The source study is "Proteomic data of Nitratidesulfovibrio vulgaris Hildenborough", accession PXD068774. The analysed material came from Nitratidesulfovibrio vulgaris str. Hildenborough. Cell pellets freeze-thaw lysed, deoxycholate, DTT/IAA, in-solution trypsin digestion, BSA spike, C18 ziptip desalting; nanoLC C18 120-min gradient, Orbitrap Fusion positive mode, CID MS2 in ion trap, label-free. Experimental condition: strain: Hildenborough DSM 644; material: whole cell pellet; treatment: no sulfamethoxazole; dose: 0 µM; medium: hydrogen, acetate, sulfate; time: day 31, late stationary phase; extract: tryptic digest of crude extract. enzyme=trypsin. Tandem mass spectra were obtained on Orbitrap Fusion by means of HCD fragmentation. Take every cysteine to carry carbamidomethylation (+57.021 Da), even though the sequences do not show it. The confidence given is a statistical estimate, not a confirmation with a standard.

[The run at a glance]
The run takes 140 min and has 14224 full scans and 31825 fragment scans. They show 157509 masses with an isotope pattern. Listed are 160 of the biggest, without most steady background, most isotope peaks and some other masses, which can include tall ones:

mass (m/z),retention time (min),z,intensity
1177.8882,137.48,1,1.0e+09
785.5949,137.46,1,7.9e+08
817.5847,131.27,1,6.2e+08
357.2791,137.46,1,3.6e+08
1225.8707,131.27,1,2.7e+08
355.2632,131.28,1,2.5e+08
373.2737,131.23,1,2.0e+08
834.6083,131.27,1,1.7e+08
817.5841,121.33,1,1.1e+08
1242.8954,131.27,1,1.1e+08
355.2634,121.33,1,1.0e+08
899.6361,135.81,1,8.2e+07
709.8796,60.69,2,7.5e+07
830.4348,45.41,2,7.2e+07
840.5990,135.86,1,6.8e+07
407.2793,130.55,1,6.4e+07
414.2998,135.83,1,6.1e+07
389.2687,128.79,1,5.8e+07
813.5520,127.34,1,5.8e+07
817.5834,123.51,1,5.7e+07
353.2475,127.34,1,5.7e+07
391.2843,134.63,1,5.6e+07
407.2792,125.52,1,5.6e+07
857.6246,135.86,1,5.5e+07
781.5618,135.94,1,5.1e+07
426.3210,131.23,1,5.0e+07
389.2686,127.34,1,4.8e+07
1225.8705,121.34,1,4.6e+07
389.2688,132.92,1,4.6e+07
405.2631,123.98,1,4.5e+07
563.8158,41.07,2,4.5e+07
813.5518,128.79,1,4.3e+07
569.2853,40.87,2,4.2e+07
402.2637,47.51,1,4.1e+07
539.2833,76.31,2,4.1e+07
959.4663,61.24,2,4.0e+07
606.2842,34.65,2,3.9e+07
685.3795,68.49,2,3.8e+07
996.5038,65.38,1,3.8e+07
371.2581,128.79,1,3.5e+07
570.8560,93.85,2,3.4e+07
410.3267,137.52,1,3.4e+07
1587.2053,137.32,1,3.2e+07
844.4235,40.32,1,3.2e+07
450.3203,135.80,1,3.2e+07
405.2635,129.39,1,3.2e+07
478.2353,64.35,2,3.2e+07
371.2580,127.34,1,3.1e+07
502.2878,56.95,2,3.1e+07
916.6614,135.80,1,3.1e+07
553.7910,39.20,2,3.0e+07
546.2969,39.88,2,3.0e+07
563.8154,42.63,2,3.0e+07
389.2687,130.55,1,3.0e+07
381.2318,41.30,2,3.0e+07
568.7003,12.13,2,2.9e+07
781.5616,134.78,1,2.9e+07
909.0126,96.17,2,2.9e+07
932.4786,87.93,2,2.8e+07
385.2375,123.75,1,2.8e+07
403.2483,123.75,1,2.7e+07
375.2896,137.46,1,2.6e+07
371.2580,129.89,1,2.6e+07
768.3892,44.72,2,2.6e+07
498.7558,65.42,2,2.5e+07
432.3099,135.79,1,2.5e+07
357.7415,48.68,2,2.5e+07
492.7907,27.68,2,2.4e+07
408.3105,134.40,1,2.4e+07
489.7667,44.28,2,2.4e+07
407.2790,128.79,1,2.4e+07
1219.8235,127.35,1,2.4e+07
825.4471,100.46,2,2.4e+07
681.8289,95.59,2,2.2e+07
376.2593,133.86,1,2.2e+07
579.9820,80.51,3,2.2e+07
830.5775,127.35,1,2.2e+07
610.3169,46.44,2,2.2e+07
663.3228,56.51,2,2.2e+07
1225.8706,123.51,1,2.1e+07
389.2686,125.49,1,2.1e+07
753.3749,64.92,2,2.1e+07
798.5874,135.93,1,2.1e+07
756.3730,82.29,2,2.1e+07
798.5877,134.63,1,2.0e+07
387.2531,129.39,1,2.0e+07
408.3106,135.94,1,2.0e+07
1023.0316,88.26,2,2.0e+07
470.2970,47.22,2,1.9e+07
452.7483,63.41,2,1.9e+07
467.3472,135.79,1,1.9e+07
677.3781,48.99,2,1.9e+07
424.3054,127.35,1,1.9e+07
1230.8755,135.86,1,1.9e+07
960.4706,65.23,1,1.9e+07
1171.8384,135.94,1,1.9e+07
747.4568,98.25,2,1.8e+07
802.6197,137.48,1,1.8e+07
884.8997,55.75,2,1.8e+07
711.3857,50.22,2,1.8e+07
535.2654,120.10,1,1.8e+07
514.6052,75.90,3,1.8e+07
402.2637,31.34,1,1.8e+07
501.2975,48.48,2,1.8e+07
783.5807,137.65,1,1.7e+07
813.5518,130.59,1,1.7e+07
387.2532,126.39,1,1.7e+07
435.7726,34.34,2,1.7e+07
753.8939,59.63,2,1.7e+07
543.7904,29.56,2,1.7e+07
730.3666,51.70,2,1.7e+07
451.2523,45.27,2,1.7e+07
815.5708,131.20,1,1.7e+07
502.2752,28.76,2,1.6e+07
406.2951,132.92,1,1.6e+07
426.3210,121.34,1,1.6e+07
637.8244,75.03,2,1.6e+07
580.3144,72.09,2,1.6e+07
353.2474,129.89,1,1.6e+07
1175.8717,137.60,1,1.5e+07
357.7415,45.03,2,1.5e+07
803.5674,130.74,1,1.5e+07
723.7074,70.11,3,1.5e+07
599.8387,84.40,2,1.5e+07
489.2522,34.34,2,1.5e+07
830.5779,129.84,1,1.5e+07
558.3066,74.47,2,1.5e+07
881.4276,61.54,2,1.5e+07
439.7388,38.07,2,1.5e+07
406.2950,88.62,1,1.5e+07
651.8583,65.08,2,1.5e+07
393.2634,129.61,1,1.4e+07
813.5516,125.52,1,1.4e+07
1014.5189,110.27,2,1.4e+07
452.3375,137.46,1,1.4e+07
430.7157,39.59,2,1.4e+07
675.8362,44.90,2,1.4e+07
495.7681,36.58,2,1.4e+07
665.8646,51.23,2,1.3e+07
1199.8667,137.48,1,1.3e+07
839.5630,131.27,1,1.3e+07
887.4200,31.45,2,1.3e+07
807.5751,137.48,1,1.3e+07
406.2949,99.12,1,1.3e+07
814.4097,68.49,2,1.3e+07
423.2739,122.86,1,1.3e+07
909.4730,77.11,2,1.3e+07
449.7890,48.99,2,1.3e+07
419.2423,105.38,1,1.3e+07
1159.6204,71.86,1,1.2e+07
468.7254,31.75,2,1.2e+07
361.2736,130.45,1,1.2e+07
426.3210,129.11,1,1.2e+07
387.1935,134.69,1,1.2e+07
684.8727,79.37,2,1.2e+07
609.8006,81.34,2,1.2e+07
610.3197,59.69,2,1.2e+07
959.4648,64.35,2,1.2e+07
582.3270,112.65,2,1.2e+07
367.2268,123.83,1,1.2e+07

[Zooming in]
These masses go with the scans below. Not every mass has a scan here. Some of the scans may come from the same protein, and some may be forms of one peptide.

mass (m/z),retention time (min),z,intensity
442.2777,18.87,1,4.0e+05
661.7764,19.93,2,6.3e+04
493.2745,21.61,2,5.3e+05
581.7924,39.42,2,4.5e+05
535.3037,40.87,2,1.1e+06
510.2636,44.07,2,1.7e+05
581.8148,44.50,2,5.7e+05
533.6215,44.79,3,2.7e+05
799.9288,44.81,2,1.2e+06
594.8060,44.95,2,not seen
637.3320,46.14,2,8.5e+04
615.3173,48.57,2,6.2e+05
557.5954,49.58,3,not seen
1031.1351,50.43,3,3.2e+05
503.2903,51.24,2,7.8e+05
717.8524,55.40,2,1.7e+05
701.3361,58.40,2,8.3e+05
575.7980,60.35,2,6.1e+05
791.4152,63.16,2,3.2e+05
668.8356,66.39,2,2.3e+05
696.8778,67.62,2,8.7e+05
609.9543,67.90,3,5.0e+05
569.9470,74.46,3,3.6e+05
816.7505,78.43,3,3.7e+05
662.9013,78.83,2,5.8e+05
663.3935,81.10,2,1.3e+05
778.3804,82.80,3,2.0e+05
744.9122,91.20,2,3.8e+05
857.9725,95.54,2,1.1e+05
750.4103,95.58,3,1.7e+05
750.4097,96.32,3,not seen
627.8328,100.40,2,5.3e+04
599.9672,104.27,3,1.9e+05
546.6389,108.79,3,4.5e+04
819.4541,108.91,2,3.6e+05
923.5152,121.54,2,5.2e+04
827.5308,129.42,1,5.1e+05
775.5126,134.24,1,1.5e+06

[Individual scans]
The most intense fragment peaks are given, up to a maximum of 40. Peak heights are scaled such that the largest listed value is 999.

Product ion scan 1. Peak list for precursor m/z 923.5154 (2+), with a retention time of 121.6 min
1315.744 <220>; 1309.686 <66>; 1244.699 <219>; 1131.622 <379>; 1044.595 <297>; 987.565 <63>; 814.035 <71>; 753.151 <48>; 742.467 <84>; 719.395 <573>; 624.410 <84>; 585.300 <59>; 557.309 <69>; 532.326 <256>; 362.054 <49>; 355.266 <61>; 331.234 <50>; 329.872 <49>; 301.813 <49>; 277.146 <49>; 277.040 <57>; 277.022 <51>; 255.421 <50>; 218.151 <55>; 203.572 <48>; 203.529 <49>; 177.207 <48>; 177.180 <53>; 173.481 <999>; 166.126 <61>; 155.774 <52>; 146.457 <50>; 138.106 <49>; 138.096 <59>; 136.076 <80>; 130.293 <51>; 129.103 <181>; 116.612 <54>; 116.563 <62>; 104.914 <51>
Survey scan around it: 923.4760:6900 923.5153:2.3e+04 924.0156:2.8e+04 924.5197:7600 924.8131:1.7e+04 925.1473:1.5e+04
Sequence: GVFNLALSGGSTPIPLFR
Reliability: very likely, 90%
Lower-ranked matches: none in contention
Source protein: 6-phosphogluconolactonase (pgl, Q729N7)
Peak annotations:
| m/z | ion |
|---|---|
| 129.103 | a2 |
| 532.326 | y4 |
| 557.309 | y11-H2O 2+ |
| 585.300 | b6-NH3 |
| 742.467 | y6 |
| 987.565 | y9 |
| 1044.595 | y10 |
| 1131.622 | y11 |
| 1244.699 | y12 |
| 1315.744 | y13 |

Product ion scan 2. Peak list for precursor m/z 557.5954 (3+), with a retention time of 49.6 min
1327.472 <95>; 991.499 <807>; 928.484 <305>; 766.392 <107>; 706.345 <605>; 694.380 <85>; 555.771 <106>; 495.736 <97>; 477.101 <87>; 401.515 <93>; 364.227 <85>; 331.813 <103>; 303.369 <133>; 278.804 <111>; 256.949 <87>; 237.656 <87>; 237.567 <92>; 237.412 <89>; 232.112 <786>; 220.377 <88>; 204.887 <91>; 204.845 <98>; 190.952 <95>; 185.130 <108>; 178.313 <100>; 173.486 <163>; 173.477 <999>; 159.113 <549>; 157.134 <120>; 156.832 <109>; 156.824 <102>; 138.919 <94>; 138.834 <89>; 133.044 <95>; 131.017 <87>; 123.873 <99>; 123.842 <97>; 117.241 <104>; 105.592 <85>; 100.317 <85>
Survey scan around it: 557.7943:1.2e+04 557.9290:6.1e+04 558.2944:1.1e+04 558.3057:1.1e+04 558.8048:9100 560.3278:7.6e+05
Sequence: CVGPEHPQSNYGVAR
Reliability: long shot, 35%
Lower-ranked matches: none in contention
Source protein: 6-phosphogluconolactonase (pgl, Q729N7), if the peptide is right
Peak annotations:
| m/z | ion |
|---|---|
| 133.044 | a1 |
| 232.112 | a2 |
| 555.771 | y10-H2O 2+ |
| 706.345 | y13 2+ |
| 766.392 | y7 |
| 991.499 | y9 |

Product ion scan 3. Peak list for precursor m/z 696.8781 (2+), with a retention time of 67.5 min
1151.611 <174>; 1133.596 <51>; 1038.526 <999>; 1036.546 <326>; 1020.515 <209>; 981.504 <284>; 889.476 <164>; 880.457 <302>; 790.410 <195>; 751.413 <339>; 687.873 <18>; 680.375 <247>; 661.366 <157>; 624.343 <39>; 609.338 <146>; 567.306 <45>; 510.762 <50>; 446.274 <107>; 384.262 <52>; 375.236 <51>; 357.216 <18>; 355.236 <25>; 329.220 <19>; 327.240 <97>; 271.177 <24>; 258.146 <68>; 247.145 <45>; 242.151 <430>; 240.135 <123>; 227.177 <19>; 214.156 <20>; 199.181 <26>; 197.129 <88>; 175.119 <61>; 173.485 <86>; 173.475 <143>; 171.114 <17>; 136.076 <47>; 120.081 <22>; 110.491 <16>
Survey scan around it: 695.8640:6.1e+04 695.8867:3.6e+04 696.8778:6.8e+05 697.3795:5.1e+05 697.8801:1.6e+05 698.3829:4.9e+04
Sequence: AGLLGTEAAYATVR
Reliability: near certain, 99%
Lower-ranked matches: none in contention
Source protein: RND efflux system, outer membrane protein, NodT family (DVU_0062, Q72G01)
Peak annotations:
| m/z | ion |
|---|---|
| 136.076 | immonium Y |
| 171.114 | int(GL) |
| 175.119 | y1 |
| 199.181 | int(LL-CO) |
| 214.156 | a3 |
| 227.177 | int(LL) |
| 242.151 | b3 |
| 327.240 | a4 |
| 355.236 | b4 |
| 375.236 | y3 |
| 446.274 | y4 |
| 510.762 | y10-H2O 2+ |
| 567.306 | y11-H2O 2+ |
| 609.338 | y5 |
| 624.343 | b7-H2O |
| 661.366 | y13 2+ |
| 680.375 | y6 |
| 687.873 | prec-H2O 2+ |
| 751.413 | y7 |
| 880.457 | y8 |
| 981.504 | y9 |
| 1020.515 | y10-H2O |
| 1038.526 | y10 |
| 1133.596 | y11-H2O |
| 1151.611 | y11 |

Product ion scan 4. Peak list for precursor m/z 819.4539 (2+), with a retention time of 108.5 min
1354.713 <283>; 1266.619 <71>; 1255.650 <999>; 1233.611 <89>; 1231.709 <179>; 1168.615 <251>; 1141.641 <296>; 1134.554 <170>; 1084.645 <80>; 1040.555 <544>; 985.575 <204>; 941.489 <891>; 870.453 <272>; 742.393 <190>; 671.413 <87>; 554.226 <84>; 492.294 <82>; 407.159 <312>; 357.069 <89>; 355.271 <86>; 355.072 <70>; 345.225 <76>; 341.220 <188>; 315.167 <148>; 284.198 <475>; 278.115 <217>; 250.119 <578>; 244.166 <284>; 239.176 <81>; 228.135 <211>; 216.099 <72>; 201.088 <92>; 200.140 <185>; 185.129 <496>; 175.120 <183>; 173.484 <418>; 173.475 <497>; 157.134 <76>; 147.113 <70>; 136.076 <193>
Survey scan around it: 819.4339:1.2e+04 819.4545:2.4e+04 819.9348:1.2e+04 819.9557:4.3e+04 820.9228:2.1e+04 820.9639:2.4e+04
Sequence: LAVVSQVAQSYFGLR
Reliability: near certain, 99%
Lower-ranked matches: none in contention
Source protein: RND efflux system, outer membrane protein, NodT family (DVU_0062, Q72G01)
Peak annotations:
| m/z | ion |
|---|---|
| 136.076 | immonium Y |
| 157.134 | a2 |
| 175.120 | y1 |
| 185.129 | b2 |
| 200.140 | int(QV-CO) |
| 216.099 | int(SQ) |
| 228.135 | int(QV) |
| 284.198 | b3 |
| 315.167 | int(VSQ) |
| 345.225 | y3 |
| 492.294 | y4 |
| 742.393 | y6 |
| 870.453 | y7 |
| 941.489 | y8 |
| 1040.555 | y9 |
| 1168.615 | y10 |
| 1255.650 | y11 |
| 1354.713 | y12 |

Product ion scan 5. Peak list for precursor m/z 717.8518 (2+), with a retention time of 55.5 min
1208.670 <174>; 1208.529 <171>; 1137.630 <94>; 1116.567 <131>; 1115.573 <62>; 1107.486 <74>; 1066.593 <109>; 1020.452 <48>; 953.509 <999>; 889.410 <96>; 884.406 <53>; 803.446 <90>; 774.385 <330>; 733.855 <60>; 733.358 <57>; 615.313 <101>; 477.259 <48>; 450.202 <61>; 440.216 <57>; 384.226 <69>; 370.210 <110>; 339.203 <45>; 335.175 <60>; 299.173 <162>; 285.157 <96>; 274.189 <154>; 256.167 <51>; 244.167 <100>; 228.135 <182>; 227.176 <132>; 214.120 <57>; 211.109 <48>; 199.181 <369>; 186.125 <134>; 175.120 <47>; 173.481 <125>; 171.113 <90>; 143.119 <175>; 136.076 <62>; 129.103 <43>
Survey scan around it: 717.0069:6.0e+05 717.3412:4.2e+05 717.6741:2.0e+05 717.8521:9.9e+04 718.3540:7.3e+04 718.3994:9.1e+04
Sequence: IITSMDPNLDMGK
Reliability: near certain, 99%
Lower-ranked matches: none in contention
Source protein: Chemotaxis protein CheV (cheV-3, Q72DD7)
Peak annotations:
| m/z | ion |
|---|---|
| 129.103 | y1-H2O |
| 186.125 | y2-H2O |
| 199.181 | a2 |
| 227.176 | b2 |
| 335.175 | y3 |
| 440.216 | int(DPNL) |
| 450.202 | y4 |
| 774.385 | y7 |
| 889.410 | y8 |
| 1020.452 | y9 |
| 1107.486 | y10 |
| 1208.529 | y11 |
Likely interfering peptide: VQAALPQLPEDVR, 2+, precursor 718.40. Ions: y1 175.120, b2 228.135, y2 274.189, b3 299.173, b4 370.210, y5 615.313, y8 953.509, y9 1066.593, y10 1137.630, y11 1208.670

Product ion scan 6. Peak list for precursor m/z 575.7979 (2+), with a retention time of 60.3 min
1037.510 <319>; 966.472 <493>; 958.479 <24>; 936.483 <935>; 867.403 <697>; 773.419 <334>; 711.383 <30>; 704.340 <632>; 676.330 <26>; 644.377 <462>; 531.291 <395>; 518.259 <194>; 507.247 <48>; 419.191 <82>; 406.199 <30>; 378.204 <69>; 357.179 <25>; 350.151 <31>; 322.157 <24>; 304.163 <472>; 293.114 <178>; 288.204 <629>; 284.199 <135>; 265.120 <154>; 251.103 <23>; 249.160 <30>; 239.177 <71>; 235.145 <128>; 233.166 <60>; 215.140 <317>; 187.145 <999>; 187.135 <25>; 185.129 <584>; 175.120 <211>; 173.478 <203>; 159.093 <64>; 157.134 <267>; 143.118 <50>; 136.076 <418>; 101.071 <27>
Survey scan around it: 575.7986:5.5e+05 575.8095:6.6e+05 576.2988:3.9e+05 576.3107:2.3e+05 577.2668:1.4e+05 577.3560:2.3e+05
Sequence: IAVYWVDER
Reliability: near certain, 99%
Lower-ranked matches: none in contention
Source protein: 6-phosphogluconolactonase (pgl, Q729N7)
Peak annotations:
| m/z | ion |
|---|---|
| 136.076 | immonium Y |
| 157.134 | a2 |
| 159.093 | immonium W |
| 175.120 | y1 |
| 185.129 | b2 |
| 284.199 | b3 |
| 304.163 | y2 |
| 322.157 | int(YW-CO) |
| 350.151 | int(YW) |
| 419.191 | y3 |
| 518.259 | y4 |
| 704.340 | y5 |
| 867.403 | y6 |
| 958.479 | b8-H2O |
| 966.472 | y7 |
| 1037.510 | y8 |
Likely interfering peptide: TLYELGADIR, 2+, precursor 575.81. Ions: b2 215.140, y2 288.204, b3 378.204, b4 507.247, y5 531.291, y6 644.377, y7 773.419, y8 936.483

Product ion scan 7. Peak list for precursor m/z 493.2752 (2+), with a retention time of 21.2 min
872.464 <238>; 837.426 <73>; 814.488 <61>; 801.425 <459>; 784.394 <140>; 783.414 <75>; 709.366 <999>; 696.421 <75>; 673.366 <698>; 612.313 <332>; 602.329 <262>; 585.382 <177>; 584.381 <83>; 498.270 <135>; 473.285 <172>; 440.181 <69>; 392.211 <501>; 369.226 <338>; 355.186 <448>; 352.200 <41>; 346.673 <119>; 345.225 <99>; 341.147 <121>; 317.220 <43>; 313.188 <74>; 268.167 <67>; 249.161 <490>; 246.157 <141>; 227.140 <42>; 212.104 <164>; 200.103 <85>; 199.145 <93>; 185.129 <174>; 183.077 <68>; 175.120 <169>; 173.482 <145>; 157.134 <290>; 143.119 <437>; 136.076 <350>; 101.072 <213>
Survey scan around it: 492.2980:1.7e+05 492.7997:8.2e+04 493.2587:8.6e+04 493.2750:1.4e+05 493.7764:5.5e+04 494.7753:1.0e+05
Sequence: ALQQEVAAR
Reliability: very likely, 95%
Lower-ranked matches: none in contention
Source protein: histidine kinase (DVU_2281, Q729R8)
Peak annotations:
| m/z | ion |
|---|---|
| 101.072 | immonium Q |
| 157.134 | a2 |
| 175.120 | y1 |
| 185.129 | b2 |
| 246.157 | y2 |
| 313.188 | b3 |
| 392.211 | y7-H2O 2+ |
| 673.366 | y6 |
| 783.414 | y7-H2O |
| 784.394 | y7-NH3 |
| 801.425 | y7 |

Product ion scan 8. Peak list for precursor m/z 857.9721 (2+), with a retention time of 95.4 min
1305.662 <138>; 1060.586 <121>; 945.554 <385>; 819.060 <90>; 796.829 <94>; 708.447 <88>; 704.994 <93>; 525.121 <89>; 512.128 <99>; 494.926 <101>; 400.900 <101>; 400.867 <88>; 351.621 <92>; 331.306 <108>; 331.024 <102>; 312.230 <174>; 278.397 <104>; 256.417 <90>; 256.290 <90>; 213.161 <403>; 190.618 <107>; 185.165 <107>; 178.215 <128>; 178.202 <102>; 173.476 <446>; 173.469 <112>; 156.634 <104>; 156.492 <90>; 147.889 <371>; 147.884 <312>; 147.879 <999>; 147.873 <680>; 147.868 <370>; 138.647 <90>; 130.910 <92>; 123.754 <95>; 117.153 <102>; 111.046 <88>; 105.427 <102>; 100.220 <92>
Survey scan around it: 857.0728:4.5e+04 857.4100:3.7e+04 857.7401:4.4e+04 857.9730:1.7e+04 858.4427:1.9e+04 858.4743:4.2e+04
Sequence: VLVVEDDPVNLFTVR
Reliability: very likely, 90%
Lower-ranked matches: none in contention
Source protein: histidine kinase (DVU_2281, Q729R8)
Peak annotations:
| m/z | ion |
|---|---|
| 185.165 | a2 |
| 213.161 | b2 |
| 312.230 | b3 |
| 945.554 | y8 |
| 1060.586 | y9 |

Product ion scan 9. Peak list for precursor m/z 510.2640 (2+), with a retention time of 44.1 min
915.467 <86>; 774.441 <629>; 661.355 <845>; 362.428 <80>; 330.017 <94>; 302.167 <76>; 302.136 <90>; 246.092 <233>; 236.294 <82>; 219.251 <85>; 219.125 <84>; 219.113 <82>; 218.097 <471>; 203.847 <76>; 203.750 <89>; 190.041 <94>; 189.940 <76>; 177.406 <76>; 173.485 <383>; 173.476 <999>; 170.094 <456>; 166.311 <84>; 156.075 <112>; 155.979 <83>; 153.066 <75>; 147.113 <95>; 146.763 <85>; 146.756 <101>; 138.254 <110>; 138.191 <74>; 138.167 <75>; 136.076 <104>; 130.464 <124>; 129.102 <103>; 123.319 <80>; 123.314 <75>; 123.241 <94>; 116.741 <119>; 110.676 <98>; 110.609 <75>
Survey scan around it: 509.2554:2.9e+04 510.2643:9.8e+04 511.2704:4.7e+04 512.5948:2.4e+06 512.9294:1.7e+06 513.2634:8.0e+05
Sequence: NMIGNTLEK
Reliability: toss-up, 50%
Lower-ranked matches: none in contention
Source protein: Chemotaxis protein CheV (cheV-3, Q72DD7), if the peptide is right
Peak annotations:
| m/z | ion |
|---|---|
| 129.102 | y1-H2O |
| 147.113 | y1 |
| 218.097 | a2 |
| 246.092 | b2 |
| 661.355 | y6 |
| 774.441 | y7 |

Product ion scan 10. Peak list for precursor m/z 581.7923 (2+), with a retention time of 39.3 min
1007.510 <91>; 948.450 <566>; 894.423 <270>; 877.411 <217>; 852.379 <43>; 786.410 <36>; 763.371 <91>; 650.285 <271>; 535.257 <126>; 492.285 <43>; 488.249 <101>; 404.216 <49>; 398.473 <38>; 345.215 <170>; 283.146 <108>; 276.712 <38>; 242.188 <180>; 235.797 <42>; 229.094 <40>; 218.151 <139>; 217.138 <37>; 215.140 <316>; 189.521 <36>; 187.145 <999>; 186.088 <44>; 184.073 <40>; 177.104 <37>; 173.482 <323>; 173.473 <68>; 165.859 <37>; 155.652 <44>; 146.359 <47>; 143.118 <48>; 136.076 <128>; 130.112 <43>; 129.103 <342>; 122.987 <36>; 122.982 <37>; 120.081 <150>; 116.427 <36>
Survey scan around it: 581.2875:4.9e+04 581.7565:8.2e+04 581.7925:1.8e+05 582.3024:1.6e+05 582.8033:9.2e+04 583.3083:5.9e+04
Sequence: TLANIDMADAK
Reliability: near certain, 99%
Lower-ranked matches: none in contention
Source protein: RND efflux system, outer membrane protein, NodT family (DVU_0062, Q72G01)
Peak annotations:
| m/z | ion |
|---|---|
| 129.103 | y1-H2O |
| 186.088 | int(AN) |
| 187.145 | a2 |
| 215.140 | b2 |
| 218.151 | y2 |
| 404.216 | y4 |
| 535.257 | y5 |
| 650.285 | y6 |
| 763.371 | y7 |
| 877.411 | y8 |
| 948.450 | y9 |

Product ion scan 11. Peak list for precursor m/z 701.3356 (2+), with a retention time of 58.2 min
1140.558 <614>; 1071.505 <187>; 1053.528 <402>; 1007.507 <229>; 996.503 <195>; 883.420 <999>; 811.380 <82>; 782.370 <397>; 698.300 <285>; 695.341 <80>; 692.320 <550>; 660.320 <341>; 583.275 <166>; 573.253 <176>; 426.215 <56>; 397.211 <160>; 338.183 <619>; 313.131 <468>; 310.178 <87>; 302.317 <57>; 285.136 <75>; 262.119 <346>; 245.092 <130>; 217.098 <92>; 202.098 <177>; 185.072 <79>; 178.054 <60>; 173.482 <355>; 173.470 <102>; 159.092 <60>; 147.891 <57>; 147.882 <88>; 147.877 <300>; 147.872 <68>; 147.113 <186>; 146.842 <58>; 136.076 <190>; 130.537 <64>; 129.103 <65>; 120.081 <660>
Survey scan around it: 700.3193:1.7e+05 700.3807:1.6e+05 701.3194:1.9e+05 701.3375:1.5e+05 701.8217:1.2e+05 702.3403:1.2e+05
Sequence: FNSGLTSELDYR
Reliability: near certain, 99%
Lower-ranked matches: none in contention
Source protein: RND efflux system, outer membrane protein, NodT family (DVU_0062, Q72G01)
Peak annotations:
| m/z | ion |
|---|---|
| 120.081 | immonium F |
| 136.076 | immonium Y |
| 245.092 | b2-NH3 |
| 262.119 | b2 |
| 338.183 | y2 |
| 695.341 | y5 |
| 782.370 | y6 |
| 883.420 | y7 |
| 996.503 | y8 |
| 1053.528 | y9 |
| 1140.558 | y10 |

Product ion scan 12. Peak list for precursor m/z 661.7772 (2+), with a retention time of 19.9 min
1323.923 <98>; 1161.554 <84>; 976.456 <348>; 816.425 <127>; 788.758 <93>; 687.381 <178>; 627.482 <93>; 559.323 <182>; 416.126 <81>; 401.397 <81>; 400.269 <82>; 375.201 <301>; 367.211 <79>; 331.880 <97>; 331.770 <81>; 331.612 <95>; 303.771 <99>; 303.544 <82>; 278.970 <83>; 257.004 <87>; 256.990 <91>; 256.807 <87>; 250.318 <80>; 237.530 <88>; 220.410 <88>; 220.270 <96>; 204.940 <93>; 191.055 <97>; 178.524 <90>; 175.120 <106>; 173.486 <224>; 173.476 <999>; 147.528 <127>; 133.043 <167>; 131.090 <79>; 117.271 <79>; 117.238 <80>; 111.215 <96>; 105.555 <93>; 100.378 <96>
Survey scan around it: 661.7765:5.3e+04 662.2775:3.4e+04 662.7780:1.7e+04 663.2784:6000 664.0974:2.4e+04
Sequence: ADCCEQAIAER
Reliability: near certain, 99%
Lower-ranked matches: none in contention
Source protein: 6-phosphogluconolactonase (pgl, Q729N7)
Peak annotations:
| m/z | ion |
|---|---|
| 133.043 | immonium C(cam) |
| 175.120 | y1 |
| 375.201 | y3 |
| 559.323 | y5 |
| 687.381 | y6 |
| 816.425 | y7 |
| 976.456 | y8 |

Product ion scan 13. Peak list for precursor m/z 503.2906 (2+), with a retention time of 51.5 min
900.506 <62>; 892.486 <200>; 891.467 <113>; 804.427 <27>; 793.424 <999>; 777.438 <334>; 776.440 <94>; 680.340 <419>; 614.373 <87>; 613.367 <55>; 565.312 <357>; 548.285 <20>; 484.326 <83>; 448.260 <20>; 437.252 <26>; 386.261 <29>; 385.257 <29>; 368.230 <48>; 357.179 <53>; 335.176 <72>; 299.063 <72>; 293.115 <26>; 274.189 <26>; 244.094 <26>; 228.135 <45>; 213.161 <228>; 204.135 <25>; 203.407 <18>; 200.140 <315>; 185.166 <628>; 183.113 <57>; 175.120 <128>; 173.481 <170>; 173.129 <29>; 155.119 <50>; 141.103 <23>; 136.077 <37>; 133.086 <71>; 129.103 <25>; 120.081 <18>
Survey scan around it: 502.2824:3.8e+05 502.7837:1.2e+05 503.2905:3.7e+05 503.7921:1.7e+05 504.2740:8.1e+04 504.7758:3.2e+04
Sequence: LVIDQYVR
Reliability: near certain, 99%
Lower-ranked matches: none in contention
Source protein: 6-phosphogluconolactonase (pgl, Q729N7)
Peak annotations:
| m/z | ion |
|---|---|
| 136.077 | immonium Y |
| 175.120 | y1 |
| 185.166 | a2 |
| 213.161 | b2 |
| 244.094 | int(DQ) |
| 274.189 | y2 |
| 357.179 | int(IDQ) |
| 437.252 | y3 |
| 548.285 | y4-NH3 |
| 565.312 | y4 |
| 680.340 | y5 |
| 793.424 | y6 |
| 892.486 | y7 |

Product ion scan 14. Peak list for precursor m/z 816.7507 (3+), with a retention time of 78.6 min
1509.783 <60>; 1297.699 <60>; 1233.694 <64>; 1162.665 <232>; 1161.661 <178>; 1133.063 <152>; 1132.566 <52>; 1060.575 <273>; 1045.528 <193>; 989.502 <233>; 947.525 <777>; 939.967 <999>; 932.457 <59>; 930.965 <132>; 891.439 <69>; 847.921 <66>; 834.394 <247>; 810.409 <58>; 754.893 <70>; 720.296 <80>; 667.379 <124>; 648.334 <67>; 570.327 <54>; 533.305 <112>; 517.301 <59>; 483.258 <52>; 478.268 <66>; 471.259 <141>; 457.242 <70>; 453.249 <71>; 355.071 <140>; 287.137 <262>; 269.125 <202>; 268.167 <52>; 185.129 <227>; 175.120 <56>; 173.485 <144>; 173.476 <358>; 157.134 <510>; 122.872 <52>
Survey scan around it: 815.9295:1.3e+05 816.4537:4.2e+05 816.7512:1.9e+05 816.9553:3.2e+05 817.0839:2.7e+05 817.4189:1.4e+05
Sequence: AIGTQVPSGEPDHVLIADDSASIR
Reliability: very likely, 90%
Lower-ranked matches: none in contention
Source protein: Chemotaxis protein CheV (cheV-3, Q72DD7)
Peak annotations:
| m/z | ion |
|---|---|
| 157.134 | a2 |
| 175.120 | y1 |
| 185.129 | b2 |
| 269.125 | int(GTQ-H2O) |
| 287.137 | int(GTQ) |
| 453.249 | b5-H2O |
| 471.259 | b5 |
| 533.305 | y5 |
| 570.327 | b6 |
| 648.334 | y6 |
| 667.379 | b7 |
| 754.893 | y14 2+ |
| 810.409 | y15-H2O 2+ |
| 834.394 | y8 |
| 847.921 | y16 2+ |
| 891.439 | y17 2+ |
| 930.965 | y18-H2O 2+ |
| 939.967 | y18 2+ |
| 989.502 | y19 2+ |
| 1060.575 | y10 |
| 1132.566 | y22 2+ |

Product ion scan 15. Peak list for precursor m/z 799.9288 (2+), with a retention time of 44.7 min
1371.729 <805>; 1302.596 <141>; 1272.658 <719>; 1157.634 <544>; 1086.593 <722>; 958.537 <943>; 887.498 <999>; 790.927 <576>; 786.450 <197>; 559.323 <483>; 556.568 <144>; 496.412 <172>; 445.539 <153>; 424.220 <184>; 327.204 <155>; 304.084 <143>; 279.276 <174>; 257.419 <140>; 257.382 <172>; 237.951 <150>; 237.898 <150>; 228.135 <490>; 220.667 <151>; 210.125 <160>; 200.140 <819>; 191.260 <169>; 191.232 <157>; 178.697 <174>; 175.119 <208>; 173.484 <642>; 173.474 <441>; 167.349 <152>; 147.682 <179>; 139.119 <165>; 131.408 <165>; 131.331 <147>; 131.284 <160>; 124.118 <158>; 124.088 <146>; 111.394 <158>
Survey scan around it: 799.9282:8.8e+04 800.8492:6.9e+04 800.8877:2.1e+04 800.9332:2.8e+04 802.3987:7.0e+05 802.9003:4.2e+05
Sequence: QVVDAQATQVAALER
Reliability: near certain, 99%
Lower-ranked matches: none in contention
Source protein: RND efflux system, outer membrane protein, NodT family (DVU_0062, Q72G01)
Peak annotations:
| m/z | ion |
|---|---|
| 175.119 | y1 |
| 200.140 | a2 |
| 210.125 | b2-H2O |
| 228.135 | b2 |
| 327.204 | b3 |
| 424.220 | b4-H2O |
| 559.323 | y5 |
| 786.450 | y7 |
| 790.927 | prec-H2O 2+ |
| 887.498 | y8 |
| 958.537 | y9 |
| 1086.593 | y10 |
| 1157.634 | y11 |
| 1272.658 | y12 |
| 1371.729 | y13 |

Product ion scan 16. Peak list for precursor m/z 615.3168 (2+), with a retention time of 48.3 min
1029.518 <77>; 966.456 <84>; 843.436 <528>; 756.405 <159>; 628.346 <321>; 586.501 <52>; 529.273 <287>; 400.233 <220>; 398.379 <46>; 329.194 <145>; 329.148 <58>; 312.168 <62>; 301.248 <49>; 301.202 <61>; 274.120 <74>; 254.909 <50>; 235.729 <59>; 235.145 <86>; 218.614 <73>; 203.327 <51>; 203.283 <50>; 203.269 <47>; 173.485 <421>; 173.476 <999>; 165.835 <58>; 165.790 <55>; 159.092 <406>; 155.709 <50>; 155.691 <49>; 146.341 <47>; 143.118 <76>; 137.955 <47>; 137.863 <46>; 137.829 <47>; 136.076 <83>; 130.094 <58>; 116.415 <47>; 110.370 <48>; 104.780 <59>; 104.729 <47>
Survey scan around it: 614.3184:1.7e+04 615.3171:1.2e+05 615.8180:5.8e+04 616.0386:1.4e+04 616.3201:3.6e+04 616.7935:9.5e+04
Sequence: LSWSQVEAPGR
Reliability: near certain, 99%
Lower-ranked matches: none in contention
Source protein: Chemotaxis protein CheV (cheV-3, Q72DD7)
Peak annotations:
| m/z | ion |
|---|---|
| 159.092 | immonium W |
| 274.120 | int(SW) |
| 312.168 | y3-NH3 |
| 329.194 | y3 |
| 400.233 | y4 |
| 529.273 | y5 |
| 628.346 | y6 |
| 756.405 | y7 |
| 843.436 | y8 |
| 1029.518 | y9 |

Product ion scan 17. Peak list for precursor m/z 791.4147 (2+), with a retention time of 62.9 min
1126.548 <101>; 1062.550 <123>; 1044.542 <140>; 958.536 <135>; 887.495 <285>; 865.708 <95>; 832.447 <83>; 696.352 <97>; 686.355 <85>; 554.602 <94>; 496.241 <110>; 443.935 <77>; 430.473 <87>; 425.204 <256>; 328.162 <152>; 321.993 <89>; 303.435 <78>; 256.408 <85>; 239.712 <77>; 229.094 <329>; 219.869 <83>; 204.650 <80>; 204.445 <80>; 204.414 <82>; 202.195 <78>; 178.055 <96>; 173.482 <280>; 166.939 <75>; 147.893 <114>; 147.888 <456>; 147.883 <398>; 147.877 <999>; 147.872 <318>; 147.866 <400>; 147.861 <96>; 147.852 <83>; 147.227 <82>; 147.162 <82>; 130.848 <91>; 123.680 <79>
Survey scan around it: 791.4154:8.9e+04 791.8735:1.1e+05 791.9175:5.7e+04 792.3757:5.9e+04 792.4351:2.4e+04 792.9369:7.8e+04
Sequence: [-17.0265]-QVVDAQATQVAALER
Reliability: very likely, 90%
Lower-ranked matches: none in contention
Source protein: RND efflux system, outer membrane protein, NodT family (DVU_0062, Q72G01)
Peak annotations:
| m/z | ion |
|---|---|
| 425.204 | b4 |
| 496.241 | b5 |
| 887.495 | y8 |
| 958.536 | y9 |

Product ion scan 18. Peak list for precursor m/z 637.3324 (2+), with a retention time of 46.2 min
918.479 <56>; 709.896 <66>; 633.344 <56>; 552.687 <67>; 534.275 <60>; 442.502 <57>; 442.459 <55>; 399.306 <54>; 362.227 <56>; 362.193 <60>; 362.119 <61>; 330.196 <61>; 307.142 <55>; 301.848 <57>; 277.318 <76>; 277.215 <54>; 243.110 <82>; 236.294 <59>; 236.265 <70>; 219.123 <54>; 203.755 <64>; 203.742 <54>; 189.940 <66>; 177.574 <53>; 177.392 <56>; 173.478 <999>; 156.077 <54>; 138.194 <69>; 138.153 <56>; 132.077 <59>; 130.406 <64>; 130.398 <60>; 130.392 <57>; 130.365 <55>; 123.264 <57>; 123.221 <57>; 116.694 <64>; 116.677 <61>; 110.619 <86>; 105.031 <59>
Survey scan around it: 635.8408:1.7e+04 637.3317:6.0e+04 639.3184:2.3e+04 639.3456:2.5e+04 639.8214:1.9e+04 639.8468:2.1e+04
Sequence: NQLDAVVQVCK
Reliability: very likely, 90%
Lower-ranked matches: none in contention
Source protein: RND efflux system, outer membrane protein, NodT family (DVU_0062, Q72G01)
Peak annotations:
| m/z | ion |
|---|---|
| 243.110 | b2 |
| 307.142 | y2 |
| 534.275 | y4 |
| 633.344 | y5 |
| 918.479 | y8 |

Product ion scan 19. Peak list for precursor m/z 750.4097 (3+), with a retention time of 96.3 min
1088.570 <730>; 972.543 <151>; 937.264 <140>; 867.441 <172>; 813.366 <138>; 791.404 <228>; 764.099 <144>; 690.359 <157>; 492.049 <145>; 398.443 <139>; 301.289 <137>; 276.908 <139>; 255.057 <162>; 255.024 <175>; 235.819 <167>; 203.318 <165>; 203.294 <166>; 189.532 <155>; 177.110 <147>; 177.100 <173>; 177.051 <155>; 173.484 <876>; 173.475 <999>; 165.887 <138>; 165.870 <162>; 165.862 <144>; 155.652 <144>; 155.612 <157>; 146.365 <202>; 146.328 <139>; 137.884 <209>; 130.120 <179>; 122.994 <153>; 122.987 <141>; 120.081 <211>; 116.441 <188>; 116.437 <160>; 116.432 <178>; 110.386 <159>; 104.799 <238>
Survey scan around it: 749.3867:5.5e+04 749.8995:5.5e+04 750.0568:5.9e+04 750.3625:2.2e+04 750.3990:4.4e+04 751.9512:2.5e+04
Sequence: AQLTVATSYLLPSITGQGSSVR
Reliability: toss-up, 60%
Lower-ranked matches: none in contention
Source protein: RND efflux system, outer membrane protein, NodT family (DVU_0062, Q72G01), if the peptide is right
Peak annotations:
| m/z | ion |
|---|---|
| 690.359 | y7 |
| 791.404 | y8 |
| 1088.570 | y11 |

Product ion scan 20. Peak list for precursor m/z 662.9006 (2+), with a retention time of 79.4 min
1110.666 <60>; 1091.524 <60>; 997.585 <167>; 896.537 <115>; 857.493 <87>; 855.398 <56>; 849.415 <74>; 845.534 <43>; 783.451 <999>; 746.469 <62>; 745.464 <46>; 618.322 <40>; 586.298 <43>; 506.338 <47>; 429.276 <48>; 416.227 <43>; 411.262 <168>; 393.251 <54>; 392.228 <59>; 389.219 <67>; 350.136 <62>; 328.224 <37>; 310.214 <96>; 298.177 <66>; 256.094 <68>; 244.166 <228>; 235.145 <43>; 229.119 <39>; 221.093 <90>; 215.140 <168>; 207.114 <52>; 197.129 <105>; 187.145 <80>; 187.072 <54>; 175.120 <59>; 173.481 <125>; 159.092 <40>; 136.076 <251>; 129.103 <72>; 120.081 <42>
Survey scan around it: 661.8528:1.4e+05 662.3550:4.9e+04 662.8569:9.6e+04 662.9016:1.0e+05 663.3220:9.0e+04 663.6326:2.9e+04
Sequence: LTLTLPVLNNAR
Reliability: very likely, 90%
Lower-ranked matches: none in contention
Source protein: 6-phosphogluconolactonase (pgl, Q729N7)
Peak annotations:
| m/z | ion |
|---|---|
| 175.120 | y1 |
| 187.145 | a2 |
| 197.129 | b2-H2O |
| 215.140 | b2 |
| 310.214 | b3-H2O |
| 328.224 | b3 |
| 392.228 | y7 2+ |
| 411.262 | b4-H2O |
| 429.276 | b4 |
| 783.451 | y7 |
| 896.537 | y8 |
| 997.585 | y9 |
| 1110.666 | y10 |

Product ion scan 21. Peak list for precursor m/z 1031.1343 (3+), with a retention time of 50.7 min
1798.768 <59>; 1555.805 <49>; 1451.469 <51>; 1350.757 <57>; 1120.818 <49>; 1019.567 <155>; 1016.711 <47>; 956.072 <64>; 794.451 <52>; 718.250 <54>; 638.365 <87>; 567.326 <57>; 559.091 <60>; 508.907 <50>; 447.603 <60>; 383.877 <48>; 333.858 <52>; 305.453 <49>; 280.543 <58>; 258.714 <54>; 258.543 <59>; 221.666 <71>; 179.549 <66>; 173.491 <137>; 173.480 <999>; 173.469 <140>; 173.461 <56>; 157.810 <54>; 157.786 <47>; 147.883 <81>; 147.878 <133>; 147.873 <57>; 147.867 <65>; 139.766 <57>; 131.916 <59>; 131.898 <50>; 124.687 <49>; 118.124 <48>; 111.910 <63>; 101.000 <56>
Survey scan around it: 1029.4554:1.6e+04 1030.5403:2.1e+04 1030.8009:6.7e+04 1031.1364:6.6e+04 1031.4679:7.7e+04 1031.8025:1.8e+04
Sequence: APGEEGADATGAAEAASGDADDAAPQGVAPTPPR at M+1
Reliability: toss-up, 60%
Lower-ranked matches: none in contention
Source protein: RND efflux system, outer membrane protein, NodT family (DVU_0062, Q72G01), if the peptide is right
Peak annotations:
| m/z | ion |
|---|---|
| 567.326 | y5 |
| 638.365 | y6 |
| 794.451 | y8 |
| 1019.567 | y10 |

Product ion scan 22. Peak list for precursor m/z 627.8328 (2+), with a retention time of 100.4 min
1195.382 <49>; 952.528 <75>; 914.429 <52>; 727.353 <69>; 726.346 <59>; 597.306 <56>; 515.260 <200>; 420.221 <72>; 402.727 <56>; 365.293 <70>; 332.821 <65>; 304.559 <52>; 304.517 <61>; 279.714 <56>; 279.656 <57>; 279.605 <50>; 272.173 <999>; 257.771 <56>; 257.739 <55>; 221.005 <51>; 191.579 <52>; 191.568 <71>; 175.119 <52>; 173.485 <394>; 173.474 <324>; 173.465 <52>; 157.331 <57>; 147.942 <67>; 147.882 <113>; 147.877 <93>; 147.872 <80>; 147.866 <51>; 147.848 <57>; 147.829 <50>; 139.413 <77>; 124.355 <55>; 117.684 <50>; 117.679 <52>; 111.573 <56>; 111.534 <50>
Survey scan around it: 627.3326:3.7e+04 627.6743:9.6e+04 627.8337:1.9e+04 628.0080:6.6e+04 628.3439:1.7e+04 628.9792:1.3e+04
Sequence: no reliable match

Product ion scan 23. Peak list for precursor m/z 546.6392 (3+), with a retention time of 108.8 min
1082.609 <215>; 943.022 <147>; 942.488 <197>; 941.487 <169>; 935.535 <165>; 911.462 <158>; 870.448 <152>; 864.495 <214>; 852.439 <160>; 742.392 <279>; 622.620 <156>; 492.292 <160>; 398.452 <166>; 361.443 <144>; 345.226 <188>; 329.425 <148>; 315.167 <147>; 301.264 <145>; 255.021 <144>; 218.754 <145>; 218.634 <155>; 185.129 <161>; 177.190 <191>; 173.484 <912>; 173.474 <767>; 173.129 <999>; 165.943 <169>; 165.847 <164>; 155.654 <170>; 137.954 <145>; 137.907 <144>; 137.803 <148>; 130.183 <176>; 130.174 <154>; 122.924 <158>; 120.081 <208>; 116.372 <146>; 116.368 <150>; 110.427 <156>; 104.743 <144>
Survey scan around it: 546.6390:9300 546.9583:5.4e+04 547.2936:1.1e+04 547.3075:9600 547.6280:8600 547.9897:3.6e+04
Same neutral mass as scan 4, in a different charge state and at about the same time. The peaks in common include scan 4's b2, y3, y4, y6, y7 and y8.
Sequence: LAVVSQVAQSYFGLR
Reliability: very likely, 90%
Lower-ranked matches: none in contention
Source protein: RND efflux system, outer membrane protein, NodT family (DVU_0062, Q72G01)
Peak annotations:
| m/z | ion |
|---|---|
| 120.081 | immonium F |
| 185.129 | b2 |
| 345.226 | y3 |
| 492.292 | y4 |
| 742.392 | y6 |
| 852.439 | y7-H2O |
| 870.448 | y7 |
| 941.487 | y8 |
| 942.488 | y8 M+1 |

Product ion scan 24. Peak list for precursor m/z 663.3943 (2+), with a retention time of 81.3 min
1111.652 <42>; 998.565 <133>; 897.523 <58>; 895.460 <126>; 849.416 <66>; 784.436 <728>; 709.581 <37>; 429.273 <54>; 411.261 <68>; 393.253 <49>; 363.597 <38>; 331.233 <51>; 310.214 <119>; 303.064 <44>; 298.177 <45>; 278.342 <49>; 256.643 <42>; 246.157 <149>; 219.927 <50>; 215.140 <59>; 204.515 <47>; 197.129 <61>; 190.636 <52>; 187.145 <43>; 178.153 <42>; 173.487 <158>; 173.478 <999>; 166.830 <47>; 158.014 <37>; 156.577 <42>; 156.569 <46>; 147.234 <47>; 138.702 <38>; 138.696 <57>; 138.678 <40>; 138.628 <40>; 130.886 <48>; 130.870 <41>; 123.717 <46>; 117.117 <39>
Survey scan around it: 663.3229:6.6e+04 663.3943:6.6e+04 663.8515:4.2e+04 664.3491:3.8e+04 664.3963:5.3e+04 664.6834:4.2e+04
Relative to scan 20, this peptide measures about 0.99 Da heavier. Shared peaks include scan 20's b2 and b4. Moved by the same mass: that scan's y7 to 784.436, y8 to 897.523, y9 to 998.565, y10 to 1111.652.
Sequence: LTLTLPVLNN[+0.9840]AR
Reliability: likely, 80%
Lower-ranked matches: LTLTLPVLN[+0.9840]NAR [long shot, 5%]
Source protein: 6-phosphogluconolactonase (pgl, Q729N7)
Peak annotations, taking the likeliest candidate:
| m/z | ion |
|---|---|
| 187.145 | a2 |
| 197.129 | b2-H2O |
| 215.140 | b2 |
| 246.157 | y2 |
| 310.214 | b3-H2O |
| 411.261 | b4-H2O |
| 429.273 | b4 |
| 784.436 | y7 |
| 897.523 | y8 |
| 998.565 | y9 |
| 1111.652 | y10 |

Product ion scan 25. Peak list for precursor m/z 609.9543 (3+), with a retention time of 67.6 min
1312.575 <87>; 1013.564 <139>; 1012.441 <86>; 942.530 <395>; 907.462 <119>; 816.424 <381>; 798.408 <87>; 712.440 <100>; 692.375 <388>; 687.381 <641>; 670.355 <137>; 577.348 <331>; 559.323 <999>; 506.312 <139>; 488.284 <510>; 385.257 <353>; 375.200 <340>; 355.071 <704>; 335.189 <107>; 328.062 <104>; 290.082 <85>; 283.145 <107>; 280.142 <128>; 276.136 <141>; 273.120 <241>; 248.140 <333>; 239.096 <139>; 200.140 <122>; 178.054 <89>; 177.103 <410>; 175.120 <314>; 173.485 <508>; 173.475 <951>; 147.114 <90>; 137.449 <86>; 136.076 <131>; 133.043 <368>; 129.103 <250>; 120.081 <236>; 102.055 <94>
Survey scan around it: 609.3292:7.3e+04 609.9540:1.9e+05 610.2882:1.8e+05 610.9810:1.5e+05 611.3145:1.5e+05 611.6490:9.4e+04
Against scan 12, this peptide measures about 505.30 Da heavier. Shared peaks include that scan's y1, y3, y5, y6 and y7.
Sequence: AAHLLADCCEQAIAER
Reliability: near certain, 99%
Lower-ranked matches: none in contention
Source protein: 6-phosphogluconolactonase (pgl, Q729N7)
Peak annotations:
| m/z | ion |
|---|---|
| 102.055 | immonium E |
| 133.043 | immonium C(cam) |
| 175.120 | y1 |
| 280.142 | b3 |
| 290.082 | int(CE) |
| 335.189 | y6-H2O 2+ |
| 375.200 | y3 |
| 488.284 | y4 |
| 506.312 | b5 |
| 559.323 | y5 |
| 577.348 | b6 |
| 670.355 | y6-NH3 |
| 687.381 | y6 |
| 692.375 | b7 |
| 798.408 | y7-H2O |
| 816.424 | y7 |
| 1012.441 | b9 |

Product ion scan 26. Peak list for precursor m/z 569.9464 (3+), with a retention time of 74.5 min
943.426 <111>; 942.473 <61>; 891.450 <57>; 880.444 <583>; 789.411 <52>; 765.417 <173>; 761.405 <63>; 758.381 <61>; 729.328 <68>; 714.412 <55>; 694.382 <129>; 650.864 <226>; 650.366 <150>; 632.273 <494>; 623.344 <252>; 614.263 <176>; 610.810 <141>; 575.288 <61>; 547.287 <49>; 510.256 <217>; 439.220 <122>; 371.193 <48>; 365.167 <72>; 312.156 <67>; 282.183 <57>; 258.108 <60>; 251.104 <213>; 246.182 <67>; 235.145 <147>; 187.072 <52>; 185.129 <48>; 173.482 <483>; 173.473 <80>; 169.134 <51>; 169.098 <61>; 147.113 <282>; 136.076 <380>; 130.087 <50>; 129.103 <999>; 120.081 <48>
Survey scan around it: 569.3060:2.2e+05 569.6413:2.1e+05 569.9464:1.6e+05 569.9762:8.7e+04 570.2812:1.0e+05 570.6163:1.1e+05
Sequence: MKGEADPVDAALAYEK
Reliability: near certain, 99%
Lower-ranked matches: none in contention
Source protein: 6-phosphogluconolactonase (pgl, Q729N7)
Peak annotations:
| m/z | ion |
|---|---|
| 129.103 | y1-H2O |
| 130.087 | y1-NH3 |
| 136.076 | immonium Y |
| 147.113 | y1 |
| 185.129 | int(AL) |
| 187.072 | int(GE) |
| 258.108 | int(GEA) |
| 312.156 | int(DPV) |
| 365.167 | b7 2+ |
| 371.193 | int(DAAL) |
| 439.220 | y3 |
| 510.256 | y4 |
| 614.263 | b6-H2O |
| 623.344 | y5 |
| 632.273 | b6 |
| 694.382 | y6 |
| 729.328 | b7 |
| 765.417 | y7 |
| 880.444 | y8 |
| 943.426 | b9 |

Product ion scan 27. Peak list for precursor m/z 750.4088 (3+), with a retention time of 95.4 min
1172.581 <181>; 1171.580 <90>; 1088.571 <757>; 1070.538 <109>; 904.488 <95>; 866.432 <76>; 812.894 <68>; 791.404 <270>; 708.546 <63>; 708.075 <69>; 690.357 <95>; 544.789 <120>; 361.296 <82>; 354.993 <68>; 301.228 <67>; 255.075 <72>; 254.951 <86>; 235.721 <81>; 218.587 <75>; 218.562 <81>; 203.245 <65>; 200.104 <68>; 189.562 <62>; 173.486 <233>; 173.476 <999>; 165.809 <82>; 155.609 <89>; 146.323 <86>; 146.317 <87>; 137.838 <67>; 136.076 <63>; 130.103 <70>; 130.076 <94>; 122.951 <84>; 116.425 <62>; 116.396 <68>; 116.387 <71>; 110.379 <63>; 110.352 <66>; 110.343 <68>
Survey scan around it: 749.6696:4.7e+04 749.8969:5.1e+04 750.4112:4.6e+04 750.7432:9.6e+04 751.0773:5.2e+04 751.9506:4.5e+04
Sequence: AQLTVATSYLLPSITGQGSSVR
Reliability: toss-up, 60%
Lower-ranked matches: none in contention
Source protein: RND efflux system, outer membrane protein, NodT family (DVU_0062, Q72G01), if the peptide is right
Peak annotations:
| m/z | ion |
|---|---|
| 136.076 | immonium Y |
| 200.104 | b2 |
| 544.789 | y11 2+ |
| 690.357 | y7 |
| 791.404 | y8 |
| 904.488 | y9 |
| 1088.571 | y11 |

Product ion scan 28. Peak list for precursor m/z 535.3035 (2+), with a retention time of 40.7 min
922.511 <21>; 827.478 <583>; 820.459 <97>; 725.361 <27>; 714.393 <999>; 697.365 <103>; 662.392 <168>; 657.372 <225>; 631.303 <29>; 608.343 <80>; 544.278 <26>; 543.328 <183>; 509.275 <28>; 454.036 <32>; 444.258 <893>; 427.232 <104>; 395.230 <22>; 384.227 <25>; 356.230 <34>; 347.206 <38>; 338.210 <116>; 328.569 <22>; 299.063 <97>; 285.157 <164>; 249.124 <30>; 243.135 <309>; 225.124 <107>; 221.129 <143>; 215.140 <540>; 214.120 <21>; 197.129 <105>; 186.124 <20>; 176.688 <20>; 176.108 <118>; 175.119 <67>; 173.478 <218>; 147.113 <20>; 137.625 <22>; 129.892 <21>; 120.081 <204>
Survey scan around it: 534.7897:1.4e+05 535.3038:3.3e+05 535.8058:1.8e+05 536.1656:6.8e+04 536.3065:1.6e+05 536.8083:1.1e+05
Sequence: ELLGNVPATR
Reliability: near certain, 99%
Lower-ranked matches: none in contention
Source protein: 6-phosphogluconolactonase (pgl, Q729N7)
Peak annotations:
| m/z | ion |
|---|---|
| 175.119 | y1 |
| 186.124 | int(NV-CO) |
| 197.129 | int(VP) |
| 214.120 | int(NV) |
| 215.140 | a2 |
| 225.124 | b2-H2O |
| 243.135 | b2 |
| 285.157 | int(LGN) |
| 338.210 | b3-H2O |
| 347.206 | y3 |
| 384.227 | int(LGNV) |
| 395.230 | b4-H2O |
| 427.232 | y4-NH3 |
| 444.258 | y4 |
| 509.275 | b5-H2O |
| 543.328 | y5 |
| 608.343 | b6-H2O |
| 657.372 | y6 |
| 697.365 | y7-NH3 |
| 714.393 | y7 |
| 827.478 | y8 |

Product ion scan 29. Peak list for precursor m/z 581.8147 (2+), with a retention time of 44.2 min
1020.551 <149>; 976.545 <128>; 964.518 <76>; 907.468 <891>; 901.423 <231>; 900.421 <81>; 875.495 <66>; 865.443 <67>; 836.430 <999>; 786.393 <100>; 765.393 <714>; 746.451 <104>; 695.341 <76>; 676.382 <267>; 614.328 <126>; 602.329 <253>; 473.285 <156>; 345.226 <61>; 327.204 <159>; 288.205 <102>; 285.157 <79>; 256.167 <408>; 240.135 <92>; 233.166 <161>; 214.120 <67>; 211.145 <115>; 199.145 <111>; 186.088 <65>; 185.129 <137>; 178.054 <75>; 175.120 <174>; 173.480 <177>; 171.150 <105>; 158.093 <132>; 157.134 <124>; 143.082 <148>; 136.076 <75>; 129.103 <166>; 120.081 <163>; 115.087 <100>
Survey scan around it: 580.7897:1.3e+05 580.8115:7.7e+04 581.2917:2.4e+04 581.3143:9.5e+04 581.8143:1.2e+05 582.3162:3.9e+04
Sequence: AALAAYEQAVR
Reliability: near certain, 99%
Lower-ranked matches: none in contention
Source protein: RND efflux system, outer membrane protein, NodT family (DVU_0062, Q72G01)
Peak annotations:
| m/z | ion |
|---|---|
| 115.087 | a2 |
| 136.076 | immonium Y |
| 143.082 | b2 |
| 157.134 | int(AL-CO) |
| 158.093 | y1-NH3 |
| 175.120 | y1 |
| 185.129 | int(AL) |
| 256.167 | b3 |
| 327.204 | b4 |
| 345.226 | y3 |
| 473.285 | y4 |
| 602.329 | y5 |
| 765.393 | y6 |
| 836.430 | y7 |
| 907.468 | y8 |
| 1020.551 | y9 |

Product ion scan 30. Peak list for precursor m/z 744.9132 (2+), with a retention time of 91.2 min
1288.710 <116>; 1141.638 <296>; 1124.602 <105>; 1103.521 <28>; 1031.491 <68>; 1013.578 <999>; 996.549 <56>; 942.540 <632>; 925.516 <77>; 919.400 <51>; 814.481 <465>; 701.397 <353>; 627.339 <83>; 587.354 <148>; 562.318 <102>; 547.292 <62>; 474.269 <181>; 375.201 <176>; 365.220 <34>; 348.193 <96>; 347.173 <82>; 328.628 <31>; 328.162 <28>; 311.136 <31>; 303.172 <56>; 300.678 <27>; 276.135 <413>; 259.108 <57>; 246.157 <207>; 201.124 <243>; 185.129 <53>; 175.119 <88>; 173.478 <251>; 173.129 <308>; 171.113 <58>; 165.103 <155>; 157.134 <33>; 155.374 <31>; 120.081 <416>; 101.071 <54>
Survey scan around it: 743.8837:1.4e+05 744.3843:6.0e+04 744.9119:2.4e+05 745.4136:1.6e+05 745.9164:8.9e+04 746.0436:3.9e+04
Sequence: SLFQAQLNLVEAR
Reliability: near certain, 99%
Lower-ranked matches: none in contention
Source protein: RND efflux system, outer membrane protein, NodT family (DVU_0062, Q72G01)
Peak annotations:
| m/z | ion |
|---|---|
| 101.071 | immonium Q |
| 120.081 | immonium F |
| 173.129 | a2 |
| 175.119 | y1 |
| 201.124 | b2 |
| 246.157 | y2 |
| 276.135 | int(FQ) |
| 328.162 | int(QAQ) |
| 347.173 | int(FQA) |
| 348.193 | b3 |
| 375.201 | y3 |
| 474.269 | y4 |
| 547.292 | b5 |
| 562.318 | y10-H2O 2+ |
| 587.354 | y5 |
| 701.397 | y6 |
| 814.481 | y7 |
| 925.516 | y8-NH3 |
| 942.540 | y8 |
| 996.549 | y9-NH3 |
| 1013.578 | y9 |
| 1124.602 | y10-NH3 |
| 1141.638 | y10 |
| 1288.710 | y11 |

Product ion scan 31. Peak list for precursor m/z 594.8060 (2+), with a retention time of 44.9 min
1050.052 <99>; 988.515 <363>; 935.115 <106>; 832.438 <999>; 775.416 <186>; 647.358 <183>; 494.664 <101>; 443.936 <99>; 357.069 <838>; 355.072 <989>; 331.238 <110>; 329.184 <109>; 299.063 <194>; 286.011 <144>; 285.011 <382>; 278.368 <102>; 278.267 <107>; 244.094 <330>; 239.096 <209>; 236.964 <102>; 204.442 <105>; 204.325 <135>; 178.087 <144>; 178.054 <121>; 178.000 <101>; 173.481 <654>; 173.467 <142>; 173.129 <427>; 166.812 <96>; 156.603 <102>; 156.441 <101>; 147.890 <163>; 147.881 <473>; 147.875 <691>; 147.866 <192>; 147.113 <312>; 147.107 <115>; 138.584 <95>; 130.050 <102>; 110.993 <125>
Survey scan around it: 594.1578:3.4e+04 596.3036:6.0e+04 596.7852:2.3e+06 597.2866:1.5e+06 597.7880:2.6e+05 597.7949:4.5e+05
Sequence: GGELGGAGCVAIK
Reliability: near certain, 99%
Lower-ranked matches: none in contention
Source protein: DUF1009 domain-containing protein (DVU_2365, Q729I5)
Peak annotations:
| m/z | ion |
|---|---|
| 147.113 | y1 |
| 244.094 | b3 |
| 331.238 | y3 |
| 647.358 | y6 |
| 775.416 | y8 |
| 832.438 | y9 |

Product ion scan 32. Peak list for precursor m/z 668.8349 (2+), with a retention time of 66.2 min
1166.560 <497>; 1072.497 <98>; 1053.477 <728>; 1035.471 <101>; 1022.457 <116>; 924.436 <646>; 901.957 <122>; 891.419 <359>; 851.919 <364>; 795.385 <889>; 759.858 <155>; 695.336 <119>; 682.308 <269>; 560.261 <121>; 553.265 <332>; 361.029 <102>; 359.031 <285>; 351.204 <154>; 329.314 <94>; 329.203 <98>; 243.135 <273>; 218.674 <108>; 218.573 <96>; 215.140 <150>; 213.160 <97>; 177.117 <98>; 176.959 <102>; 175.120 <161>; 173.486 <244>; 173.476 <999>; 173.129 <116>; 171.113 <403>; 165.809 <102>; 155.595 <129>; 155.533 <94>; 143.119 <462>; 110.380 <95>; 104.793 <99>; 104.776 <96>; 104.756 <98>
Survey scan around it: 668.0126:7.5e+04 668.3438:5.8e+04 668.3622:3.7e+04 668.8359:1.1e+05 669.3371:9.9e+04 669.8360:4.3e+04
Sequence: AVIEELESDGFK
Reliability: near certain, 99%
Lower-ranked matches: none in contention
Source protein: DUF1009 domain-containing protein (DVU_2365, Q729I5)
Peak annotations:
| m/z | ion |
|---|---|
| 143.119 | a2 |
| 171.113 | b2 |
| 213.160 | int(VI) |
| 215.140 | int(IE-CO) |
| 243.135 | int(IE) |
| 351.204 | y3 |
| 553.265 | y5 |
| 682.308 | y6 |
| 795.385 | y7 |
| 924.436 | y8 |
| 1035.471 | y9-H2O |
| 1053.477 | y9 |
| 1166.560 | y10 |

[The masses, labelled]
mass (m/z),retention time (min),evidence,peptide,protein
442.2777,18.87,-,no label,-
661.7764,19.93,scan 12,ADCCEQAIAER,pgl
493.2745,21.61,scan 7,ALQQEVAAR,histidine kinase (Q729R8)
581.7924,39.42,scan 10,TLANIDMADAK,"RND efflux system, outer membrane protein, NodT family (Q72G01)"
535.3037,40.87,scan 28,ELLGNVPATR,pgl
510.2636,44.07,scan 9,NMIGNTLEK (only a guess),"cheV-3, if the peptide is right"
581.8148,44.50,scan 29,AALAAYEQAVR,"RND efflux system, outer membrane protein, NodT family (Q72G01)"
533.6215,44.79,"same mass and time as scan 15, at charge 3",QVVDAQATQVAALER,"RND efflux system, outer membrane protein, NodT family (Q72G01)"
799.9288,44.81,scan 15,QVVDAQATQVAALER,"RND efflux system, outer membrane protein, NodT family (Q72G01)"
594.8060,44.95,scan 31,GGELGGAGCVAIK,DUF1009 domain-containing protein (Q729I5)
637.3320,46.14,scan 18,NQLDAVVQVCK,"RND efflux system, outer membrane protein, NodT family (Q72G01)"
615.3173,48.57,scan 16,LSWSQVEAPGR,cheV-3
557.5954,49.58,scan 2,CVGPEHPQSNYGVAR (only a guess),"pgl, if the peptide is right"
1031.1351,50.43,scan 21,APGEEGADATGAAEAASGDADDAAPQGVAPTPPR at M+1 (uncertain),"RND efflux system, outer membrane protein, NodT family (Q72G01), if the peptide is right"
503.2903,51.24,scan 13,LVIDQYVR,pgl
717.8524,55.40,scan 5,IITSMDPNLDMGK,cheV-3
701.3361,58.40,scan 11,FNSGLTSELDYR,"RND efflux system, outer membrane protein, NodT family (Q72G01)"
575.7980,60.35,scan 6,IAVYWVDER,pgl
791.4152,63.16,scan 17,[-17.0265]-QVVDAQATQVAALER,"RND efflux system, outer membrane protein, NodT family (Q72G01)"
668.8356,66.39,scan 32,AVIEELESDGFK,DUF1009 domain-containing protein (Q729I5)
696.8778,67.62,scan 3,AGLLGTEAAYATVR,"RND efflux system, outer membrane protein, NodT family (Q72G01)"
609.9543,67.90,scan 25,AAHLLADCCEQAIAER,pgl
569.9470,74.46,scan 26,MKGEADPVDAALAYEK,pgl
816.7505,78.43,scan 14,AIGTQVPSGEPDHVLIADDSASIR,cheV-3
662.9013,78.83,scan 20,LTLTLPVLNNAR,pgl
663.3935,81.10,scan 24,LTLTLPVLNN[+0.9840]AR (site uncertain),pgl
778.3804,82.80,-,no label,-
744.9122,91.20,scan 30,SLFQAQLNLVEAR,"RND efflux system, outer membrane protein, NodT family (Q72G01)"
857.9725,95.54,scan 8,VLVVEDDPVNLFTVR,histidine kinase (Q729R8)
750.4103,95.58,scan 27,AQLTVATSYLLPSITGQGSSVR (uncertain),"RND efflux system, outer membrane protein, NodT family (Q72G01), if the peptide is right"
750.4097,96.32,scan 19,AQLTVATSYLLPSITGQGSSVR (uncertain),"RND efflux system, outer membrane protein, NodT family (Q72G01), if the peptide is right"
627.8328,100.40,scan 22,no label,-
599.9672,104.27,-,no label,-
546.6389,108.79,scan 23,LAVVSQVAQSYFGLR,"RND efflux system, outer membrane protein, NodT family (Q72G01)"
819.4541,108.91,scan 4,LAVVSQVAQSYFGLR,"RND efflux system, outer membrane protein, NodT family (Q72G01)"
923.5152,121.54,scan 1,GVFNLALSGGSTPIPLFR,pgl
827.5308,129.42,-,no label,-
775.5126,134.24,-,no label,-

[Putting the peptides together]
- Scans 1, 6, 12, 13, 20, 24, 25, 26 and 28: 8 peptides of 6-phosphogluconolactonase (pgl, Q729N7). These scans cover residues 24-57, 73-81, 98-107, 111-126, 171-178 and 185-196 of its 249 residues. Scan 2 may belong here too.
- Scans 3, 4, 10, 11, 15, 17, 18, 23, 29 and 30: 8 peptides of RND efflux system, outer membrane protein, NodT family (DVU_0062, Q72G01). These scans cover residues 152-180, 207-218, 356-366, 369-379, 397-411, 436-448 and 450-460 of its 504 residues. Scans 19, 21 and 27 may belong here too.
- Scans 5, 14 and 16: 3 peptides of Chemotaxis protein CheV (cheV-3, Q72DD7). These scans cover residues 118-128, 157-169 and 174-197 of its 320 residues. Scan 9 may belong here too.
- Scans 7 and 8: 2 peptides of histidine kinase (DVU_2281, Q729R8). These scans cover residues 303-311 and 604-618 of its 733 residues.
- Scans 31 and 32: 2 peptides of DUF1009 domain-containing protein (DVU_2365, Q729I5). These scans cover residues 106-117 and 190-202 of its 274 residues.